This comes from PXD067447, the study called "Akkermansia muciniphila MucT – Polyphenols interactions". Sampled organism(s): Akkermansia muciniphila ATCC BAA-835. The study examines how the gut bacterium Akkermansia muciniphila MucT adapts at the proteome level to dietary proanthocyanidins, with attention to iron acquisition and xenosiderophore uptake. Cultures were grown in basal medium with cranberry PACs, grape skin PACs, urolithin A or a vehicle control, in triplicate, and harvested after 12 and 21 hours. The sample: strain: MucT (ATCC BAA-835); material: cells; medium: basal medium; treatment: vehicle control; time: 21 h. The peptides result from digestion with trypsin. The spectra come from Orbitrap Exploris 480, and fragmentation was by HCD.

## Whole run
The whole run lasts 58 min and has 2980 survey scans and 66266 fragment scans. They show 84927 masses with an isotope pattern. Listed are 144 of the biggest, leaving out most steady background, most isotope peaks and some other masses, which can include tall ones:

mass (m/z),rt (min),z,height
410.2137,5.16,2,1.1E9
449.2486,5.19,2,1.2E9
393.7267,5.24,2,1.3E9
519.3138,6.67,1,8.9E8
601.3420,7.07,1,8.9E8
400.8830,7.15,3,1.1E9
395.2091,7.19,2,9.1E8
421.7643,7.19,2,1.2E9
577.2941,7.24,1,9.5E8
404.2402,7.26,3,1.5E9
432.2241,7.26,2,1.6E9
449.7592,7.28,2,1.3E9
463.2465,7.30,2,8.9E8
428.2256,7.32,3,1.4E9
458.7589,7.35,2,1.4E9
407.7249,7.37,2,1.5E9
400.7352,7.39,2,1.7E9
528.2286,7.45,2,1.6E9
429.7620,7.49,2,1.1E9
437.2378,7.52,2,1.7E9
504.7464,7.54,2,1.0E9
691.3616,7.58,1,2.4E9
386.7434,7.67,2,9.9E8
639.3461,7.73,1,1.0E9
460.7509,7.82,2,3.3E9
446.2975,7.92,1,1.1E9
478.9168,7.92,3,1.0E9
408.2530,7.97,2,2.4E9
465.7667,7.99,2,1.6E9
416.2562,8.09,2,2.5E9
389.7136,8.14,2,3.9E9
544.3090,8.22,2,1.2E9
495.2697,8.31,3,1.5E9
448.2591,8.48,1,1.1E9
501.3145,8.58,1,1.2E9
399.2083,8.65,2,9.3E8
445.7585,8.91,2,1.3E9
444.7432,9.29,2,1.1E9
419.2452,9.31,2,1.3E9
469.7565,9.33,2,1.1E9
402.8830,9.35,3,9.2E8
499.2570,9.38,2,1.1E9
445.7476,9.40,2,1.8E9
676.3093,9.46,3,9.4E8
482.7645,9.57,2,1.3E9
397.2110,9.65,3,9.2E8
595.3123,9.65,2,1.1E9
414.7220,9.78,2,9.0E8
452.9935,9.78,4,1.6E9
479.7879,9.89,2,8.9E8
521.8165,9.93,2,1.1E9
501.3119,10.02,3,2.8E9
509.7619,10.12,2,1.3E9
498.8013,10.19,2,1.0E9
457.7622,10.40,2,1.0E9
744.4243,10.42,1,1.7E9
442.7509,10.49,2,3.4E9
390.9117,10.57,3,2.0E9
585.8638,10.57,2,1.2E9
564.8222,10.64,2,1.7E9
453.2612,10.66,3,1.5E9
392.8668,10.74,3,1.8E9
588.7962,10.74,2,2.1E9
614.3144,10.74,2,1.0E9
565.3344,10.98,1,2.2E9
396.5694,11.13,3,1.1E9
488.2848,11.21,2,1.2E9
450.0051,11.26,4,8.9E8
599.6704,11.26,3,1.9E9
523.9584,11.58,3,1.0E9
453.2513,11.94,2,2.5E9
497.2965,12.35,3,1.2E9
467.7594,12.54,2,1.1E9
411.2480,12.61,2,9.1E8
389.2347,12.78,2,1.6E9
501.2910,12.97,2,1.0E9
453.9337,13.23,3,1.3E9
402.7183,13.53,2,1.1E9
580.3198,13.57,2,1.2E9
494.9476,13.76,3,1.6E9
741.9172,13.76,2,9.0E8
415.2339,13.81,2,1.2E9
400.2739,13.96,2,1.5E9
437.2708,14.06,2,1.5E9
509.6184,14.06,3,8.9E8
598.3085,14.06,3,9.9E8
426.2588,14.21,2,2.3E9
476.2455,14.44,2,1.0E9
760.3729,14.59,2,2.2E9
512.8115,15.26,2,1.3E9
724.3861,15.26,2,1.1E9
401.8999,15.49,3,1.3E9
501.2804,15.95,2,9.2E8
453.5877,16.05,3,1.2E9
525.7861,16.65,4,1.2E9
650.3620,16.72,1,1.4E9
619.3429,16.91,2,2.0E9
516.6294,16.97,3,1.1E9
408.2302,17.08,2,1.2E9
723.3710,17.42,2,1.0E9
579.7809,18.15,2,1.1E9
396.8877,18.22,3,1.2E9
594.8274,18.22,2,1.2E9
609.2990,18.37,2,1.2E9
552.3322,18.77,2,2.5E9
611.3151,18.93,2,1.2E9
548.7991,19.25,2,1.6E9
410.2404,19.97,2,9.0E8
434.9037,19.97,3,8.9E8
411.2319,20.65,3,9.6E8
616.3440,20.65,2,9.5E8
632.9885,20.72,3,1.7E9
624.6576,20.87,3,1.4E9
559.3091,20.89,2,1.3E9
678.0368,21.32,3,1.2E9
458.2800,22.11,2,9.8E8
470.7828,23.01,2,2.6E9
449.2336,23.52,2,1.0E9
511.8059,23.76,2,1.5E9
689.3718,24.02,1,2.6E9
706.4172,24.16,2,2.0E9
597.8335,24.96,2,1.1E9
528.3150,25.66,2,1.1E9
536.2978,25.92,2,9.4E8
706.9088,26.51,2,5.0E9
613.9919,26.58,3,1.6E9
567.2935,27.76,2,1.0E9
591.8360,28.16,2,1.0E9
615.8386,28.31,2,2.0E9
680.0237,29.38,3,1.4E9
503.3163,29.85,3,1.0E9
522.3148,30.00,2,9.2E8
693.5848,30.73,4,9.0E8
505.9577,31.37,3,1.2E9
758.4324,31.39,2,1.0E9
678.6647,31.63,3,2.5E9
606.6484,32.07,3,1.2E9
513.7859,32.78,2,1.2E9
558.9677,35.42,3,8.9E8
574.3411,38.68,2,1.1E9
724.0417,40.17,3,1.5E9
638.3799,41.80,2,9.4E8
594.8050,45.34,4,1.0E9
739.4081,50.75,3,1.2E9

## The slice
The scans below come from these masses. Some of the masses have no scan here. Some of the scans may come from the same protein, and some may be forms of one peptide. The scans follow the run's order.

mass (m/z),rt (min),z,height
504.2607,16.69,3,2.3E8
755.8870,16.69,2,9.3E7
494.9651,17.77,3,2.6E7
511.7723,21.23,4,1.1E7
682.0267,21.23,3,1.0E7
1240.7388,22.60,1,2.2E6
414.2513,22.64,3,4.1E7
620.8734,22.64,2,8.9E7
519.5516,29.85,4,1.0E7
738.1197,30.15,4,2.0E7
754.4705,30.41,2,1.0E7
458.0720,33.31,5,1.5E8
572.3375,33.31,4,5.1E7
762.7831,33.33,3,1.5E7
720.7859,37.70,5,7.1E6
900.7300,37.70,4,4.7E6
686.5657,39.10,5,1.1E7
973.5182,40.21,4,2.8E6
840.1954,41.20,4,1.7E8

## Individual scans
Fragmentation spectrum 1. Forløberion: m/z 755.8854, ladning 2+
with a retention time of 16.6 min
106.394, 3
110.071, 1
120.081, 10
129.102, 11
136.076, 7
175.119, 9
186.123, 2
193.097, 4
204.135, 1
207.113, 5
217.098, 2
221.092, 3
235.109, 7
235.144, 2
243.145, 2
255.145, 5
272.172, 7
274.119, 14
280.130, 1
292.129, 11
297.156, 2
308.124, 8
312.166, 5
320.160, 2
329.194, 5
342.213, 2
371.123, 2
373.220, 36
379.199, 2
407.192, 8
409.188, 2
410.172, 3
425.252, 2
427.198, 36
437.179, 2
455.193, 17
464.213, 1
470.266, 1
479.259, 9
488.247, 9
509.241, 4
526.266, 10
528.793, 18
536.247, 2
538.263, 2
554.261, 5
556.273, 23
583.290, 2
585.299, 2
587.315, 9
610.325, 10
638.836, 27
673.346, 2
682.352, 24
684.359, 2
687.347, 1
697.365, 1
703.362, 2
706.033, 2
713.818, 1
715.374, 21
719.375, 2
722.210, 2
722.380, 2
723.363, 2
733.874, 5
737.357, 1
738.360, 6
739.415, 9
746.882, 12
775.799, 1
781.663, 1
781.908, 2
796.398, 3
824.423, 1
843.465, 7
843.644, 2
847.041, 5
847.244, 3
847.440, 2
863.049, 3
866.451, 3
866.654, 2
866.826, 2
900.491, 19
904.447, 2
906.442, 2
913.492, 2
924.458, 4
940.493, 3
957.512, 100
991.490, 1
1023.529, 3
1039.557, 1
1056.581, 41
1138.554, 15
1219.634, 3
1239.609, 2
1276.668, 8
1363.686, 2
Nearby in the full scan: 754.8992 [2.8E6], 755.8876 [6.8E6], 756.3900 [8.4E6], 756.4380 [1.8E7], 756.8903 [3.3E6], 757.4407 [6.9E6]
Fragment annotation:
175.119: y1 +R
272.172: y2 +P
373.220: y3 +T
488.247: y4 +D
587.315: y5 +V
715.374: y6 +Q
843.465: y7 +K
900.491: y8 +G
957.512: y9 +G
479.259: y9(2+)
1056.581: y10 +V
528.793: y10(2+)
1219.634: y11 +Y
610.325: y11(2+)
1276.668: y12 +G
638.836: y12(2+)
1363.686: y13 +S
682.352: y13(2+)
235.109: b2 +FS
292.129: b3 +G
455.193: b4 +Y
554.261: b5 +V
796.398: b8 +GGK
924.458: b9 +Q
1023.529: b10 +V
1138.554: b11 +D
1239.609: b12 +T
255.145: y2-NH3
697.365: y6-H2O
940.493: y9-NH3
1039.557: y10-NH3
673.346: y13-H2O(2+)
217.098: b2-H2O
274.119: b3-H2O
437.179: b4-H2O
536.247: b5-H2O
906.442: b9-H2O
207.113: a2
427.198: a4
526.266: a5
746.882: precursor-H2O(2+)
186.123: int(GK)
193.097: int(GY-CO)
221.092: int(GY)
243.145: int(GGK)
308.124: int(SGY)
320.160: int(GYV)
342.213: int(VGGK)
407.192: int(SGYV)
120.081: imm. F
136.076: imm. Y
Top hit: FSGYVGGKQVDTPR 99%

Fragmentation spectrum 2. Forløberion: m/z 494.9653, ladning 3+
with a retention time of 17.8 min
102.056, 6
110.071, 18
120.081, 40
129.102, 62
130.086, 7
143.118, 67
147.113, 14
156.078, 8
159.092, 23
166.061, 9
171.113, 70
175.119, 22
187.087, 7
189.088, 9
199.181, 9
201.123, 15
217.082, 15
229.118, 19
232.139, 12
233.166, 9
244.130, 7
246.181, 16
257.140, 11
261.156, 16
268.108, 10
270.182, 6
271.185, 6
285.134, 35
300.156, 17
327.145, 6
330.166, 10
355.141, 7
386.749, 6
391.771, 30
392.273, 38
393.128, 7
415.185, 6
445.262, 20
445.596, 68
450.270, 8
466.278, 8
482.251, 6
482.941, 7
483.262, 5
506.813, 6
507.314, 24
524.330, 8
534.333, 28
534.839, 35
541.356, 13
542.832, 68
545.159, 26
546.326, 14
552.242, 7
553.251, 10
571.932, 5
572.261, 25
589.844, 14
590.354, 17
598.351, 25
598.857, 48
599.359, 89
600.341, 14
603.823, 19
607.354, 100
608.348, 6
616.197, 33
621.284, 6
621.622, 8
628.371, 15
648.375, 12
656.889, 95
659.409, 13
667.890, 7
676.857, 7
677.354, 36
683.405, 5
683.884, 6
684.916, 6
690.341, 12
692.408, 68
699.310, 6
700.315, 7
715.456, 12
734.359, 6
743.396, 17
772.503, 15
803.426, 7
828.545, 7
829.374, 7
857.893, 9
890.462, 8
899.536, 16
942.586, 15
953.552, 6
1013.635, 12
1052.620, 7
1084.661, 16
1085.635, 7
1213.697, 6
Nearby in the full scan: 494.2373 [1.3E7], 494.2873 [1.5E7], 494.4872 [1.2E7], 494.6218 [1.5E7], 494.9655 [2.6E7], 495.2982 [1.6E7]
Fragment annotation:
147.113: y1 +K
261.156: y2 +N
715.456: y6
828.545: y7 +I
942.586: y8 +N
507.314: y9(2+) +A
1084.661: y10 +A
542.832: y10(2+)
1213.697: y11 +E
607.354: y11(2+)
656.889: y12(2+) +V
692.408: y13(2+) +A
171.113: b2 +VA
270.182: b3 +V
129.102: y1-H2O
130.086: y1-NH3
244.130: y2-NH3
598.351: y11-H2O(2+)
648.375: y12-NH3(2+)
683.405: y13-H2O(2+)
143.118: a2
300.156: int(AVE)
102.056: imm. E
Top hit: VAVEAANILRGKNK 99%

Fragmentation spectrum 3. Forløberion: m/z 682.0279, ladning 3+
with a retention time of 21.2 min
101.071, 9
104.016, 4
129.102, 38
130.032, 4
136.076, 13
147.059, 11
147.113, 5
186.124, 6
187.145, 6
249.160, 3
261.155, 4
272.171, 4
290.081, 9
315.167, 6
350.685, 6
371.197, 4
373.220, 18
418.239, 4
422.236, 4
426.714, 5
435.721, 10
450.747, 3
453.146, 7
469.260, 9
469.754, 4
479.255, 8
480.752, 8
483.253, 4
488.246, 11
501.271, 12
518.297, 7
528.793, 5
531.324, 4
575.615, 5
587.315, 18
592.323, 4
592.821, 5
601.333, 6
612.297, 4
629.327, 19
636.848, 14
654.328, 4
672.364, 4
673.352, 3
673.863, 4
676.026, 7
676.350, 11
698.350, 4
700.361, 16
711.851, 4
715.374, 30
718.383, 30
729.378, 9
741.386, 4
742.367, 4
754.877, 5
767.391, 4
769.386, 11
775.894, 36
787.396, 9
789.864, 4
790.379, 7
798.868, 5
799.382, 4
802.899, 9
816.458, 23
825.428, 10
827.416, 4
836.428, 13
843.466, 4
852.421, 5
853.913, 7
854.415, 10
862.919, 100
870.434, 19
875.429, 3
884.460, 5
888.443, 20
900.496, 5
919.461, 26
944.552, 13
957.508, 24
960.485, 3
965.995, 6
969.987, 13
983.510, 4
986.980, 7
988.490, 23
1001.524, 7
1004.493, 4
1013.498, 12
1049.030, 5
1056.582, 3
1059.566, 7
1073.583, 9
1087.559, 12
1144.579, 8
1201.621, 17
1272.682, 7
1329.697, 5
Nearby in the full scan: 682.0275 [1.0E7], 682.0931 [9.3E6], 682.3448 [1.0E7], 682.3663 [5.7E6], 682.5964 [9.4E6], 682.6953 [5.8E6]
Compared with scan 1, this peptide measures about 533.31 Da heavier. The peaks in common include that scan's y5, y6, y7, y8, y9, y9(2+), y10 and y10(2+). Shifted by that mass: scan 1's b3 to 825.428 (b7 here), b4 to 988.490 (b8 here), b5 to 1087.559 (b9 here), b8 to 1329.697 (b12 here).
Fragment annotation:
272.171: y2 +PR
373.220: y3 +T
488.246: y4 +D
587.315: y5 +V
715.374: y6 +Q
843.466: y7 +K
422.236: y7(2+)
900.496: y8 +G
450.747: y8(2+)
957.508: y9 +G
479.255: y9(2+)
1056.582: y10 +V
528.793: y10(2+)
884.460: y16(2+)
965.995: y17(2+) +Y
825.428: b7
988.490: b8 +Y
1087.559: b9 +V
1144.579: b10 +G
1329.697: b12 +GK
729.378: b13(2+) +Q
836.428: b15(2+) +VD
698.350: y6-NH3
673.352: y13-H2O(2+)
827.416: b15-H2O(2+)
249.160: a2
1059.566: a9
676.026: precursor-H2O(3+)
676.350: precursor-NH3(3+)
101.071: imm. Q
136.076: imm. Y
Top hit: IYTRFSGYVGGKQVDTPR 99%

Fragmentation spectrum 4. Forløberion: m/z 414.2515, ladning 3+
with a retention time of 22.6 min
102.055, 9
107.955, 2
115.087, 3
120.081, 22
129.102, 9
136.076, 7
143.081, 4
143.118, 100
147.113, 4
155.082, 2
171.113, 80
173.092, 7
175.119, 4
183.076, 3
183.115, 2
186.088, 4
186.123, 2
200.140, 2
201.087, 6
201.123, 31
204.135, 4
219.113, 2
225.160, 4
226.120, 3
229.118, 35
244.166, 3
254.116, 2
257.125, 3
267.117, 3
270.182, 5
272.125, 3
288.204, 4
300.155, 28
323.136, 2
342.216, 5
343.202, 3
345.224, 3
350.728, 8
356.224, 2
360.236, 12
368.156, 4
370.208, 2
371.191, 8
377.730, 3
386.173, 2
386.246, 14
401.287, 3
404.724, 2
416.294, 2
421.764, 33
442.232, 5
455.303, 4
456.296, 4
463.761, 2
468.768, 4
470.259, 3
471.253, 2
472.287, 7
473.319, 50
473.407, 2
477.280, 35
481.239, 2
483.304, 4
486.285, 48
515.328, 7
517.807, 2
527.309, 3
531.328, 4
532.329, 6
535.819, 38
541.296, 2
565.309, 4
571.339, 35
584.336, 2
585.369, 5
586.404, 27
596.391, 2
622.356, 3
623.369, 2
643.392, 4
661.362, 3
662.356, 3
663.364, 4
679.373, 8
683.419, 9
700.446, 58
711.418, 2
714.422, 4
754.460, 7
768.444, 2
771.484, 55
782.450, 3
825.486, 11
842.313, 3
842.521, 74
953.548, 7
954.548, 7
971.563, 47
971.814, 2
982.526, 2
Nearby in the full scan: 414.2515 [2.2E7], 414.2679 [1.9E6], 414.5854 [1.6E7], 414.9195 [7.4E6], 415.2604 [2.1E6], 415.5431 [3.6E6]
Relative to scan 2, the neutral mass is about 242.14 Da lighter. Shared peaks include that scan's b2, b3 and y1. Moved by the same mass, divided by the ion's charge: that scan's y6 to 473.319 (y4 here), y7 to 586.404 (y5 here), y8 to 700.446 (y6 here), y9(2+) to 386.246 (y7(2+) here), y10 to 842.521 (y8 here).
Fragment annotation:
147.113: y1 +K
204.135: y2 +G
360.236: y3 +R
473.319: y4 +L
586.404: y5 +I
700.446: y6 +N
350.728: y6(2+)
771.484: y7 +A
386.246: y7(2+)
842.521: y8 +A
421.764: y8(2+)
971.563: y9 +E
486.285: y9(2+)
535.819: y10(2+) +V
571.339: y11(2+) +A
171.113: b2 +VA
270.182: b3 +V
470.259: b5 +EA
541.296: b6 +A
129.102: y1-H2O
186.123: y2-H2O
456.296: y4-NH3
683.419: y6-NH3
342.216: y6-NH3(2+)
754.460: y7-NH3
377.730: y7-NH3(2+)
953.548: y9-H2O
477.280: y9-H2O(2+)
527.309: y10-NH3(2+)
143.118: a2
115.087: int(AA-CO)
143.081: int(AA)
173.092: int(EA-CO)
183.076: int(EA-H2O)
186.088: int(AN)
201.087: int(EA)
201.123: int(VE-CO)
229.118: int(VE)
257.125: int(AAN)
272.125: int(EAA)
300.155: int(AVE)
370.208: int(AANI)
371.191: int(AVEA)
102.055: imm. E
954.548: y9-H2O iso1
Top hit: VAVEAANILRGK 99%

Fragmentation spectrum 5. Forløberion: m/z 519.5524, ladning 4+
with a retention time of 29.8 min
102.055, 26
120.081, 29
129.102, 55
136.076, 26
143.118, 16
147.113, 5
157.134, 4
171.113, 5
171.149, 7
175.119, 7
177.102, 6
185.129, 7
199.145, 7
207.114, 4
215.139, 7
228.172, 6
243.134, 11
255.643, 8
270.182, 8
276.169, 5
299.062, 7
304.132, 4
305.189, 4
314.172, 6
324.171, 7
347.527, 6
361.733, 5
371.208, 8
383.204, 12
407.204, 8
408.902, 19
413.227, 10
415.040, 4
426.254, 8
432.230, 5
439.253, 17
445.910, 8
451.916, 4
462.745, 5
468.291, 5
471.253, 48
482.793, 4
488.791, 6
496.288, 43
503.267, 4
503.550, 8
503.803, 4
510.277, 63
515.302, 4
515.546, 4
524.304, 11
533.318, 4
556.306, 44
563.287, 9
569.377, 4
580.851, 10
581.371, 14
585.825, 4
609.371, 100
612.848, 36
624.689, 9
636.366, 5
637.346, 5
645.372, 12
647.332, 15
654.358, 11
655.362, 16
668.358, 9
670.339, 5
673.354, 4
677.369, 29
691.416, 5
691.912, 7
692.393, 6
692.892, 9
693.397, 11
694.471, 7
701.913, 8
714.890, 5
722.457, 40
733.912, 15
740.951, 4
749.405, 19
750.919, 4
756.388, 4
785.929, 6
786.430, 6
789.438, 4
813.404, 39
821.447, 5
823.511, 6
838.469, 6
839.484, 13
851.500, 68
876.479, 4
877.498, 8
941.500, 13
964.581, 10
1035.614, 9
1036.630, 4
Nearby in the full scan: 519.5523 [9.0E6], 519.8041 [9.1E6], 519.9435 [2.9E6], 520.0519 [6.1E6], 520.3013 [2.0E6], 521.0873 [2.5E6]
Fragment annotation:
175.119: y1 +R
276.169: y2 +T
413.227: y3 +H
207.114: y3(2+)
510.277: y4 +P
255.643: y4(2+)
756.388: y6 +M[+15.9949]V
813.404: y7 +G
407.204: y7(2+)
941.500: y8 +K
471.253: y8(2+)
347.527: y9(3+) +V
556.306: y10(2+) +A
371.208: y10(3+)
612.848: y11(2+) +L
408.902: y11(3+)
677.369: y12(2+) +E
451.916: y12(3+)
383.204: b3 +RPE
496.288: b4 +L
609.371: b5 +L
305.189: b5(2+)
722.457: b6 +L
361.733: b6(2+)
851.500: b7 +E
426.254: b7(2+)
964.581: b8 +L
482.793: b8(2+)
1035.614: b9 +A
749.405: y7-CH4SO
877.498: y8-CH4SO
439.253: y8-CH4SO(2+)
462.745: y8-NH3(2+)
524.304: y10-CH4SO(2+)
580.851: y11-CH4SO(2+)
645.372: y12-CH4SO(2+)
668.358: y12-H2O(2+)
468.291: a4
503.550: precursor-CH4SO(4+)
143.118: int(AV-CO)
157.134: int(LA-CO)
171.113: int(AV)
185.129: int(LA)
215.139: int(EL-CO)
228.172: int(VK)
243.134: int(EL)
304.132: int(GM[+15.9949]V)
314.172: int(ELA)
432.230: int(VKGM[+15.9949])
102.055: imm. E
503.803: precursor-CH4SO(4+) iso1
Top hit: RPELLLELAVKGM[+15.9949]VPHTR 99%

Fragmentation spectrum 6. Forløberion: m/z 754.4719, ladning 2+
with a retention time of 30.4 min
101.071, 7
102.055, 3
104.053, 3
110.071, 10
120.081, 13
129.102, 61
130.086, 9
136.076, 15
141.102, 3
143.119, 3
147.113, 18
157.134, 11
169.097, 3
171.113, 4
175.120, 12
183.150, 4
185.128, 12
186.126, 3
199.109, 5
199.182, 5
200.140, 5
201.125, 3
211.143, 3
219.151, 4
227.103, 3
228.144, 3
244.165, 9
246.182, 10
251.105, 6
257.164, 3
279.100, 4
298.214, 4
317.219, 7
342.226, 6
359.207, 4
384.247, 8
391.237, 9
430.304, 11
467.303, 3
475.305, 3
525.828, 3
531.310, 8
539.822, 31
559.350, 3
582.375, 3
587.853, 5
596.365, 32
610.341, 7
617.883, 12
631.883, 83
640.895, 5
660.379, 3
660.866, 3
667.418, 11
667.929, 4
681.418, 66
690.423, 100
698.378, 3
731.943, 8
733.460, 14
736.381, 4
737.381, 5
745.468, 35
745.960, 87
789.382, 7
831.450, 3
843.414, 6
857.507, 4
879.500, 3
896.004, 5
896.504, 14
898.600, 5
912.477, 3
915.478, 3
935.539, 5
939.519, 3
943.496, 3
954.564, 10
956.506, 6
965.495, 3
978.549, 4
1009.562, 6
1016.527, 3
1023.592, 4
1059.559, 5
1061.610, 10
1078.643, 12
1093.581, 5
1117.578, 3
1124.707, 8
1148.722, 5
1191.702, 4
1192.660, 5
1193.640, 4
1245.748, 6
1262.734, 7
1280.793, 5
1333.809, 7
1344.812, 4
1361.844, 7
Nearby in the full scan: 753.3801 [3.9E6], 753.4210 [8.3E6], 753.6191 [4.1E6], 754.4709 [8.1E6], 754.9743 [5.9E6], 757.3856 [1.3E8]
Fragment annotation:
147.113: y1 +K
246.182: y2 +V
317.219: y3 +A
430.304: y4 +L
559.350: y5 +E
898.600: y8 +LLL
1124.707: y10 +PE
1280.793: y11 +R
640.895: y11(2+)
228.144: b2 +AR
384.247: b3 +R
610.341: b5 +PE
475.305: b8(2+) +LLL
1078.643: b9 +E
539.822: b9(2+)
596.365: b10(2+) +L
631.883: b11(2+) +A
1361.844: b12 +V
681.418: b12(2+)
129.102: y1-H2O
130.086: y1-NH3
1061.610: b9-NH3
531.310: b9-NH3(2+)
587.853: b10-NH3(2+)
1245.748: b11-NH3
1344.812: b12-NH3
745.468: precursor-H2O(2+)
745.960: precursor-NH3(2+)
143.119: int(AV-CO)
157.134: int(LA-CO)
171.113: int(AV)
185.128: int(LA)
199.109: int(PE-CO)
227.103: int(PE)
102.055: imm. E
Top hit: ARRPELLLELAVK 99%

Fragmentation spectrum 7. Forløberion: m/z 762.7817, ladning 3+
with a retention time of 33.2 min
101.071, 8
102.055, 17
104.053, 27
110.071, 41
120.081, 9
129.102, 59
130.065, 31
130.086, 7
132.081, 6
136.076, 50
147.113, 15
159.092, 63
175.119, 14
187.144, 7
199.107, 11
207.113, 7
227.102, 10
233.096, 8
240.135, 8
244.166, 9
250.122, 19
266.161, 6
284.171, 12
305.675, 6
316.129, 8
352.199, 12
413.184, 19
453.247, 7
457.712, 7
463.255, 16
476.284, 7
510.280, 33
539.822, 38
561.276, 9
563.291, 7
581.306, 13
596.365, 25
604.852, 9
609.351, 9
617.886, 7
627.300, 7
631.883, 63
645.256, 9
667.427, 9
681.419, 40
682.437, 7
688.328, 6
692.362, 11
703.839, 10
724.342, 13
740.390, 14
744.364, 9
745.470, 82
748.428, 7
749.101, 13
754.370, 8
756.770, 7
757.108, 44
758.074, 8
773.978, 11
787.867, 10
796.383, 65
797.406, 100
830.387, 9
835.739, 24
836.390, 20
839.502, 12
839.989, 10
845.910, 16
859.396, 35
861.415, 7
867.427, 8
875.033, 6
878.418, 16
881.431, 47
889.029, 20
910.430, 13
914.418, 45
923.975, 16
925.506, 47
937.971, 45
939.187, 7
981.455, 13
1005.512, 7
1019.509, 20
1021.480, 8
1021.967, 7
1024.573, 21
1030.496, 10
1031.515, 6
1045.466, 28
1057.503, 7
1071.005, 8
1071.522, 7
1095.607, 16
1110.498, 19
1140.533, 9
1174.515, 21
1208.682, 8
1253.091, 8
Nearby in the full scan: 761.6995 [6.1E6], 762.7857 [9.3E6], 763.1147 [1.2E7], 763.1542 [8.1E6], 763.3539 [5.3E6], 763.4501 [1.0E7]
Against scan 6, this peptide measures about 778.39 Da heavier. Shared peaks include scan 6's b9(2+), b10(2+), b11(2+) and b12(2+). Shifted by that mass: scan 6's y1 to 925.506 (y8 here), y2 to 1024.573 (y9 here), y3 to 1095.607 (y10 here), y4 to 1208.682 (y11 here).
Fragment annotation:
175.119: y1 +R
510.280: y4 +PHT
609.351: y5 +V
740.390: y6 +M
797.406: y7 +G
925.506: y8 +K
463.255: y8(2+)
1024.573: y9 +V
1095.607: y10 +A
1208.682: y11 +L
604.852: y11(2+)
305.675: b5(2+)
539.822: b9(2+)
596.365: b10(2+) +L
631.883: b11(2+) +A
681.419: b12(2+) +V
745.470: b13(2+) +K
773.978: b14(2+) +G
839.502: b15(2+) +M
889.029: b16(2+) +V
756.770: precursor-H2O(3+)
757.108: precursor-NH3(3+)
102.055: imm. E
104.053: imm. M
110.071: imm. H
Top hit: ARRPELLLELAVKGMVPHTR 99%
Likely also present: TLHTQYDWEMPEWVRMDPQQKEAWYNYHK (5+, m/z 762.75): y1 147.113, y2 284.171, b3 352.199, b4 453.247, y4 561.276, b5 581.306, y5 724.342, b6 744.364, b7 859.396, y7 981.455, y8 1110.498, b9 1174.515

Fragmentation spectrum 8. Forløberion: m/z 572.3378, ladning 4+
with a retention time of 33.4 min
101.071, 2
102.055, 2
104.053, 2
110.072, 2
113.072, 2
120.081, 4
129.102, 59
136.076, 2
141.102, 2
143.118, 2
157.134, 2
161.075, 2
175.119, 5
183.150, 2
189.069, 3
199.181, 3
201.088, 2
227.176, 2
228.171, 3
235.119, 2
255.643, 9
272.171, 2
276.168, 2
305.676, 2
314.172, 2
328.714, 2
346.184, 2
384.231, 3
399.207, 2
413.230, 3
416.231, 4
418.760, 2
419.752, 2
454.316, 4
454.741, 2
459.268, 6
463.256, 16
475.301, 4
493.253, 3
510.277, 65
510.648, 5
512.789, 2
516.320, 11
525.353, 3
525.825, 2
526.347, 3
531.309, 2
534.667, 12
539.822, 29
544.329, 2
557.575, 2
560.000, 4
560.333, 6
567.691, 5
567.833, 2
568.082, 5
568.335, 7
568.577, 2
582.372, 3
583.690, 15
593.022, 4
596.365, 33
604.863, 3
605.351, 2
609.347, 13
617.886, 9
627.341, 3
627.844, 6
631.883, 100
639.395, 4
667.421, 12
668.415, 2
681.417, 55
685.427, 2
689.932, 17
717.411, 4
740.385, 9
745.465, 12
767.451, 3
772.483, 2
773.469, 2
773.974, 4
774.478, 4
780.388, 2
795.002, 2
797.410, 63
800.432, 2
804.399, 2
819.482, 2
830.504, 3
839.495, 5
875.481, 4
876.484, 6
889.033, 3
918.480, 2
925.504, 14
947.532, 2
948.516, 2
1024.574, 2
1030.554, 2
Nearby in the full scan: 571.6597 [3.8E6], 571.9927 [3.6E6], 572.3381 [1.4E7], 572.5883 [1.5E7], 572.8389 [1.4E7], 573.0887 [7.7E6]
Same neutral mass as scan 7, at another charge and at about the same time. The peaks in common include scan 7's y1, y4, y5, y6, y7, y8, y8(2+) and y9.
Fragment annotation:
175.119: y1 +R
276.168: y2 +T
413.230: y3 +H
510.277: y4 +P
255.643: y4(2+)
609.347: y5 +V
740.385: y6 +M
797.410: y7 +G
399.207: y7(2+)
925.504: y8 +K
463.256: y8(2+)
1024.574: y9 +V
512.789: y9(2+)
305.676: b5(2+)
418.760: b7(2+) +LL
475.301: b8(2+) +L
539.822: b9(2+) +E
596.365: b10(2+) +L
631.883: b11(2+) +A
681.417: b12(2+) +V
745.465: b13(2+) +K
773.974: b14(2+) +G
516.320: b14(3+)
839.495: b15(2+) +M
560.000: b15(3+)
889.033: b16(2+) +V
593.022: b16(3+)
493.253: y4-NH3
780.388: y7-NH3
454.741: y8-NH3(2+)
819.482: b7-NH3
531.309: b9-NH3(2+)
567.833: precursor-H2O(4+)
568.082: precursor-NH3(4+)
161.075: int(GM-CO)
189.069: int(GM)
199.181: int(LL-CO)
227.176: int(LL)
228.171: int(VK)
235.119: int(PH)
314.172: int(ELA)
416.231: int(VKGM)
102.055: imm. E
104.053: imm. M
110.072: imm. H
560.333: b15(3+) iso1
568.335: precursor-NH3(4+) iso1
774.478: b14(2+) iso1
Top hit: ARRPELLLELAVKGMVPHTR 99%
Likely also present: RALLANQACSLILNGR (3+, m/z 571.66): y3 346.184, b4 454.316, y4 459.268, b5 525.353, b6 639.395, b7 767.451, y8 875.481

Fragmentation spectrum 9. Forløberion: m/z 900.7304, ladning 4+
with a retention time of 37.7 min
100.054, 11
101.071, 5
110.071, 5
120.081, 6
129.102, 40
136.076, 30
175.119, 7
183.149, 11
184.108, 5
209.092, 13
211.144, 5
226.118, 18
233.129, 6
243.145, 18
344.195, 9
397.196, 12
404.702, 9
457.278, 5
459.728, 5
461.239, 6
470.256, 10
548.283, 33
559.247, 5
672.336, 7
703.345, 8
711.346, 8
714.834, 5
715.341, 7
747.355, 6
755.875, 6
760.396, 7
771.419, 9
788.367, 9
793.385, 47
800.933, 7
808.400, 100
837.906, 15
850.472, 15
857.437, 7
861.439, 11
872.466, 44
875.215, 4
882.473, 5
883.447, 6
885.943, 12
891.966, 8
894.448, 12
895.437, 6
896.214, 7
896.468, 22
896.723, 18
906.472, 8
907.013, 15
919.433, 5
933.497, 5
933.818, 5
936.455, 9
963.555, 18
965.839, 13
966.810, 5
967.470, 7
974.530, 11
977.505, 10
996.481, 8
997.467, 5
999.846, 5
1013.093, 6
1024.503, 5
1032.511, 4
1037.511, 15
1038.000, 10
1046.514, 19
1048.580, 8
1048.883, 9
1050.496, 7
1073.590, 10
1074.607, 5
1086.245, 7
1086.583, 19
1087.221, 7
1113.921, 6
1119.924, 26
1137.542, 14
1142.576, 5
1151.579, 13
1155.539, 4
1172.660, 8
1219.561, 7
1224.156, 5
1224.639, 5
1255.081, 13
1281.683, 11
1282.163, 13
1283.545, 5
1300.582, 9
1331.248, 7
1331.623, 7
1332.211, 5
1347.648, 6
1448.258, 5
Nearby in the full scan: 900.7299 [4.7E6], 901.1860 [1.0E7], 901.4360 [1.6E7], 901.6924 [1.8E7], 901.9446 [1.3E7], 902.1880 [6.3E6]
Fragment annotation:
461.239: y4
760.396: y7 +GNK
861.439: y8 +T
974.530: y9 +L
1073.590: y10 +V
1172.660: y11 +V
800.933: y15(2+)
850.472: y16(2+) +V
907.013: y17(2+) +I
963.555: y18(2+) +I
1013.093: y19(2+) +V
1224.156: y23(2+)
1281.683: y24(2+) +D
933.497: y26(3+) +HV
1448.258: y27(2+) +P
965.839: y27(3+)
1086.245: y30(3+) +IFT
1119.924: y31(3+) +T
243.145: b2 +NK
344.195: b3 +T
457.278: b4 +I
470.256: b8(2+)
714.834: b13(2+)
788.367: b14(2+) +F
837.906: b15(2+) +V
894.448: b16(2+) +I
129.102: y1-H2O
226.118: b2-NH3
885.943: b16-NH3(2+)
896.214: precursor-H2O(4+)
896.468: precursor-NH3(4+)
110.071: imm. H
120.081: imm. F
715.341: b13(2+) iso1
896.723: precursor-NH3(4+) iso1
1086.583: y30(3+) iso1
Top hit: NKTIFTPHVDCGDFVIIVNADKVVLTGNKENAK 99%
Likely also present: DWKEIKVPSSWQTQGYGTPIYSNQPYPFER (4+, m/z 901.19): y1 175.119, y4 548.283, b5 672.336, y5 711.346, y6 808.400, y7 936.455, y8 1050.496, y9 1137.542

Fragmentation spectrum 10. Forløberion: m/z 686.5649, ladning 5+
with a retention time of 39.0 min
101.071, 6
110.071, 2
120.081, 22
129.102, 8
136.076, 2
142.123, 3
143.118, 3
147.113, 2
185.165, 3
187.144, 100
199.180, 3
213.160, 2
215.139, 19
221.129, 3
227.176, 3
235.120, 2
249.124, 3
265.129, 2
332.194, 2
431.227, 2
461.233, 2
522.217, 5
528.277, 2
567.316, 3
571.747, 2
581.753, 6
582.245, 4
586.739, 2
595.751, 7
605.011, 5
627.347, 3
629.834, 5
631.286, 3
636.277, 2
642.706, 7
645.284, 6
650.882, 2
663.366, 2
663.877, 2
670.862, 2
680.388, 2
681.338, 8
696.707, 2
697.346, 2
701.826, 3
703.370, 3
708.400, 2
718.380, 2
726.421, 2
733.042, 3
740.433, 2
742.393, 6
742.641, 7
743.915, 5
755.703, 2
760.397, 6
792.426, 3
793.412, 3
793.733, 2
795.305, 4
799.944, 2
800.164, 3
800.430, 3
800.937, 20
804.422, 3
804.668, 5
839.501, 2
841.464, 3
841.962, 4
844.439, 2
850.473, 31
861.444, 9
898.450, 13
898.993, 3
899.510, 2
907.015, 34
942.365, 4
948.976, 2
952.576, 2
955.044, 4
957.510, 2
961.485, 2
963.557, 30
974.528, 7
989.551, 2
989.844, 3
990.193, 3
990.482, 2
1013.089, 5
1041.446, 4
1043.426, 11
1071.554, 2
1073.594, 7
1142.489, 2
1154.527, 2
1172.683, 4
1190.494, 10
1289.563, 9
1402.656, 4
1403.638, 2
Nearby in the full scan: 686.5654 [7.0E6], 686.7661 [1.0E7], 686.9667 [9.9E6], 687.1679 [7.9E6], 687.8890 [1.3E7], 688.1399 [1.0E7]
Relative to scan 9, the neutral mass is about 171.10 Da lighter. The peaks in common include scan 9's y8, y9, y10, y15(2+), y16(2+), y17(2+), y18(2+) and y19(2+).
Fragment annotation:
147.113: y1 +K
332.194: y3 +NA
461.233: y4 +E
703.370: y6 +NK
760.397: y7 +G
861.444: y8 +T
431.227: y8(2+)
974.528: y9 +L
1073.594: y10 +V
650.882: y12(2+) +KV
708.400: y13(2+) +D
743.915: y14(2+) +A
800.937: y15(2+) +N
850.473: y16(2+) +V
567.316: y16(3+)
907.015: y17(2+) +I
605.011: y17(3+)
963.557: y18(2+) +I
642.706: y18(3+)
1013.089: y19(2+) +V
215.139: b2 +TI
990.193: b27(3+)
129.102: y1-H2O
957.510: y9-NH3
792.426: y15-NH3(2+)
841.464: y16-H2O(2+)
841.962: y16-NH3(2+)
955.044: y18-NH3(2+)
187.144: a2
185.165: int(VI-CO)
199.180: int(II-CO)
213.160: int(VI)
221.129: int(FT-CO)
227.176: int(II)
235.120: int(PH)
249.124: int(FT)
110.071: imm. H
120.081: imm. F
Top hit: TIFTPHVDC[+71.0371]GDFVIIVNADKVVLTGNKENAK 65%

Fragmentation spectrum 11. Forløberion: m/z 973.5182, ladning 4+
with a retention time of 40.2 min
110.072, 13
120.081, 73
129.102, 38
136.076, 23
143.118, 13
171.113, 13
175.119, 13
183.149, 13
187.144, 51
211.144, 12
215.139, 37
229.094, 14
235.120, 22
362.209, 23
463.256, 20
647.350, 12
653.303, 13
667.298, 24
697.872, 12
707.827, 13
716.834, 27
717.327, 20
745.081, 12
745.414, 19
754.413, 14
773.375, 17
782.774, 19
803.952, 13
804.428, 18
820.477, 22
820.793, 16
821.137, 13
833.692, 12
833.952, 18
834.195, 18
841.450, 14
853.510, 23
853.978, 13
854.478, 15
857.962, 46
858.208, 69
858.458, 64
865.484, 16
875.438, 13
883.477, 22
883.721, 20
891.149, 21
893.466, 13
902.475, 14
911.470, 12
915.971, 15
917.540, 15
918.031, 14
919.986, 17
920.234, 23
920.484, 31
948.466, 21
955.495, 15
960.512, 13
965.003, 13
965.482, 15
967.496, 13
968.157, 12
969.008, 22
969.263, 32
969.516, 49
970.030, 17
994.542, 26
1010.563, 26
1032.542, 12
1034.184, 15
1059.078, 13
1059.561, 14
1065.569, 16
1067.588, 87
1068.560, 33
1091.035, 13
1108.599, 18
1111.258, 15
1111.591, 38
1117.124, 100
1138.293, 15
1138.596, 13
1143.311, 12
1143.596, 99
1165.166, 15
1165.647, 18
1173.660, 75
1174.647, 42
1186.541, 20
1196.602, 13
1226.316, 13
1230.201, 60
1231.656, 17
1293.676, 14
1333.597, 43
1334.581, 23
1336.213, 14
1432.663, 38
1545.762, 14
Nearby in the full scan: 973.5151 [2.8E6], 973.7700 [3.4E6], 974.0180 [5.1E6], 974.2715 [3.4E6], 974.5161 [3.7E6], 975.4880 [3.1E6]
Fragment annotation:
175.119: y1 +R
865.484: y7
994.542: y8 +E
1293.676: y11 +GNK
647.350: y11(2+)
697.872: y12(2+) +T
754.413: y13(2+) +L
803.952: y14(2+) +V
917.540: y16(2+) +KV
1010.563: y18(2+) +AD
1067.588: y19(2+) +N
1117.124: y20(2+) +V
745.081: y20(3+)
1173.660: y21(2+) +I
782.774: y21(3+)
1230.201: y22(2+) +I
820.477: y22(3+)
853.510: y23(3+) +V
1032.542: y28(3+)
1065.569: y29(3+) +V
1111.258: y30(3+) +H
1143.596: y31(3+) +P
1226.316: y33(3+) +FT
919.986: y33(4+)
215.139: b2 +TI
362.209: b3 +F
463.256: b4 +T
911.470: b8
1186.541: b11 +CGD
1333.597: b12 +F
667.298: b12(2+)
1432.663: b13 +V
716.834: b13(2+)
1545.762: b14 +I
773.375: b14(2+)
745.414: y13-H2O(2+)
1059.078: y19-NH3(2+)
1108.599: y20-NH3(2+)
1165.166: y21-NH3(2+)
893.466: b8-H2O
707.827: b13-H2O(2+)
187.144: a2
969.008: precursor-H2O(4+)
969.263: precursor-NH3(4+)
235.120: int(PH)
110.072: imm. H
120.081: imm. F
136.076: imm. Y
920.234: y33(4+) iso1
920.484: y33(4+) iso2
969.516: precursor-NH3(4+) iso1
1111.591: y30(3+) iso1
Top hit: TIFTPHVDCGDFVIIVNADKVVLTGNKENAKIYTR 99%

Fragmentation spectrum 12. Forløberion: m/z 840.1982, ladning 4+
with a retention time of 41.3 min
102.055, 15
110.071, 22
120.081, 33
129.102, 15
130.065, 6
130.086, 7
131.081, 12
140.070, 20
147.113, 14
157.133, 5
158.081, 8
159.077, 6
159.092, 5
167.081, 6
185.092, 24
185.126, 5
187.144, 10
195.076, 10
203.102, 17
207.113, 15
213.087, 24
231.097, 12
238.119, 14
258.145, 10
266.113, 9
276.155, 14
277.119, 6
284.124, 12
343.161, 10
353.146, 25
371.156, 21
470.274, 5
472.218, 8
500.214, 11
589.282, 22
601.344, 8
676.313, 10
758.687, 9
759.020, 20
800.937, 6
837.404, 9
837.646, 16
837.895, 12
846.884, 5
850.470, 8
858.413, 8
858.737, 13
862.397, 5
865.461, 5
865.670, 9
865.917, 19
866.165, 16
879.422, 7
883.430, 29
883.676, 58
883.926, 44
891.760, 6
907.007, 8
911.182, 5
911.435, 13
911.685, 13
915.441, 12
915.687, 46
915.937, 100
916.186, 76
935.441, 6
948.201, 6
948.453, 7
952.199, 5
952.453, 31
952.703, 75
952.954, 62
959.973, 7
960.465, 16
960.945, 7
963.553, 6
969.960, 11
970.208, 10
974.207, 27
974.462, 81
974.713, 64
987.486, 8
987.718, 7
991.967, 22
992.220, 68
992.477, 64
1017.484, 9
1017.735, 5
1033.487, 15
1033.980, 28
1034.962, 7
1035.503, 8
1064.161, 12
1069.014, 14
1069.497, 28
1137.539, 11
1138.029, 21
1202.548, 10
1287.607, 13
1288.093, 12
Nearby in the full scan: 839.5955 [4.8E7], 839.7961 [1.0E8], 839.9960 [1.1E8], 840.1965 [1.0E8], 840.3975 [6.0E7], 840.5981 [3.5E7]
Against scan 9, the neutral mass is about 242.13 Da lighter. The peaks in common include scan 9's y15(2+), y16(2+), y17(2+) and y18(2+).
Fragment annotation:
147.113: y1 +K
800.937: y15(2+)
850.470: y16(2+) +V
907.007: y17(2+) +I
963.553: y18(2+) +I
129.102: y1-H2O
130.086: y1-NH3
187.144: a2
102.055: imm. E
110.071: imm. H
120.081: imm. F
Top hit: TIFTPHVDCGDFVIIVNADKVVLTGNKENAK 60%

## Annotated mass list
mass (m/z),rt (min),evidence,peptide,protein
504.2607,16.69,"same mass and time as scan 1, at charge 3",FSGYVGGKQVDTPR,rplM
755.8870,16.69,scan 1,FSGYVGGKQVDTPR,rplM
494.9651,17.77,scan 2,VAVEAANILRGKNK,rplM
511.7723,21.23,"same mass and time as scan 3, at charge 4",IYTRFSGYVGGKQVDTPR,rplM
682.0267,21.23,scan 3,IYTRFSGYVGGKQVDTPR,rplM
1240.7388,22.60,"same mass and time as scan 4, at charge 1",VAVEAANILRGK,rplM
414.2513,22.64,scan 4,VAVEAANILRGK,rplM
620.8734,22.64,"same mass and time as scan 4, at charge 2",VAVEAANILRGK,rplM
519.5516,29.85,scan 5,RPELLLELAVKGM[+15.9949]VPHTR,rplM
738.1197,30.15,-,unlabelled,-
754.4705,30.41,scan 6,ARRPELLLELAVK,rplM
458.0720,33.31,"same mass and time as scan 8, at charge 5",ARRPELLLELAVKGMVPHTR,rplM
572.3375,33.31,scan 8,ARRPELLLELAVKGMVPHTR,rplM
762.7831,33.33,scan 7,ARRPELLLELAVKGMVPHTR,rplM
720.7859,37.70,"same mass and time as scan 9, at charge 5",NKTIFTPHVDCGDFVIIVNADKVVLTGNKENAK,rplM
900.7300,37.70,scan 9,NKTIFTPHVDCGDFVIIVNADKVVLTGNKENAK,rplM
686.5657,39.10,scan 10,TIFTPHVDC[+71.0371]GDFVIIVNADKVVLTGNKENAK (uncertain),"rplM, if the peptide is right"
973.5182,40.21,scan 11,TIFTPHVDCGDFVIIVNADKVVLTGNKENAKIYTR,rplM
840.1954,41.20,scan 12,TIFTPHVDCGDFVIIVNADKVVLTGNKENAK (uncertain),"rplM, if the peptide is right"

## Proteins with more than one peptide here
- Scans 1, 2, 3, 4, 5, 6, 7, 8, 9 and 11: 9 peptides of Large ribosomal subunit protein uL13 (rplM, B2URH4). These scans cover residues 28-90 and 94-113 of its 142 residues. Scans 10 and 12 may belong here too.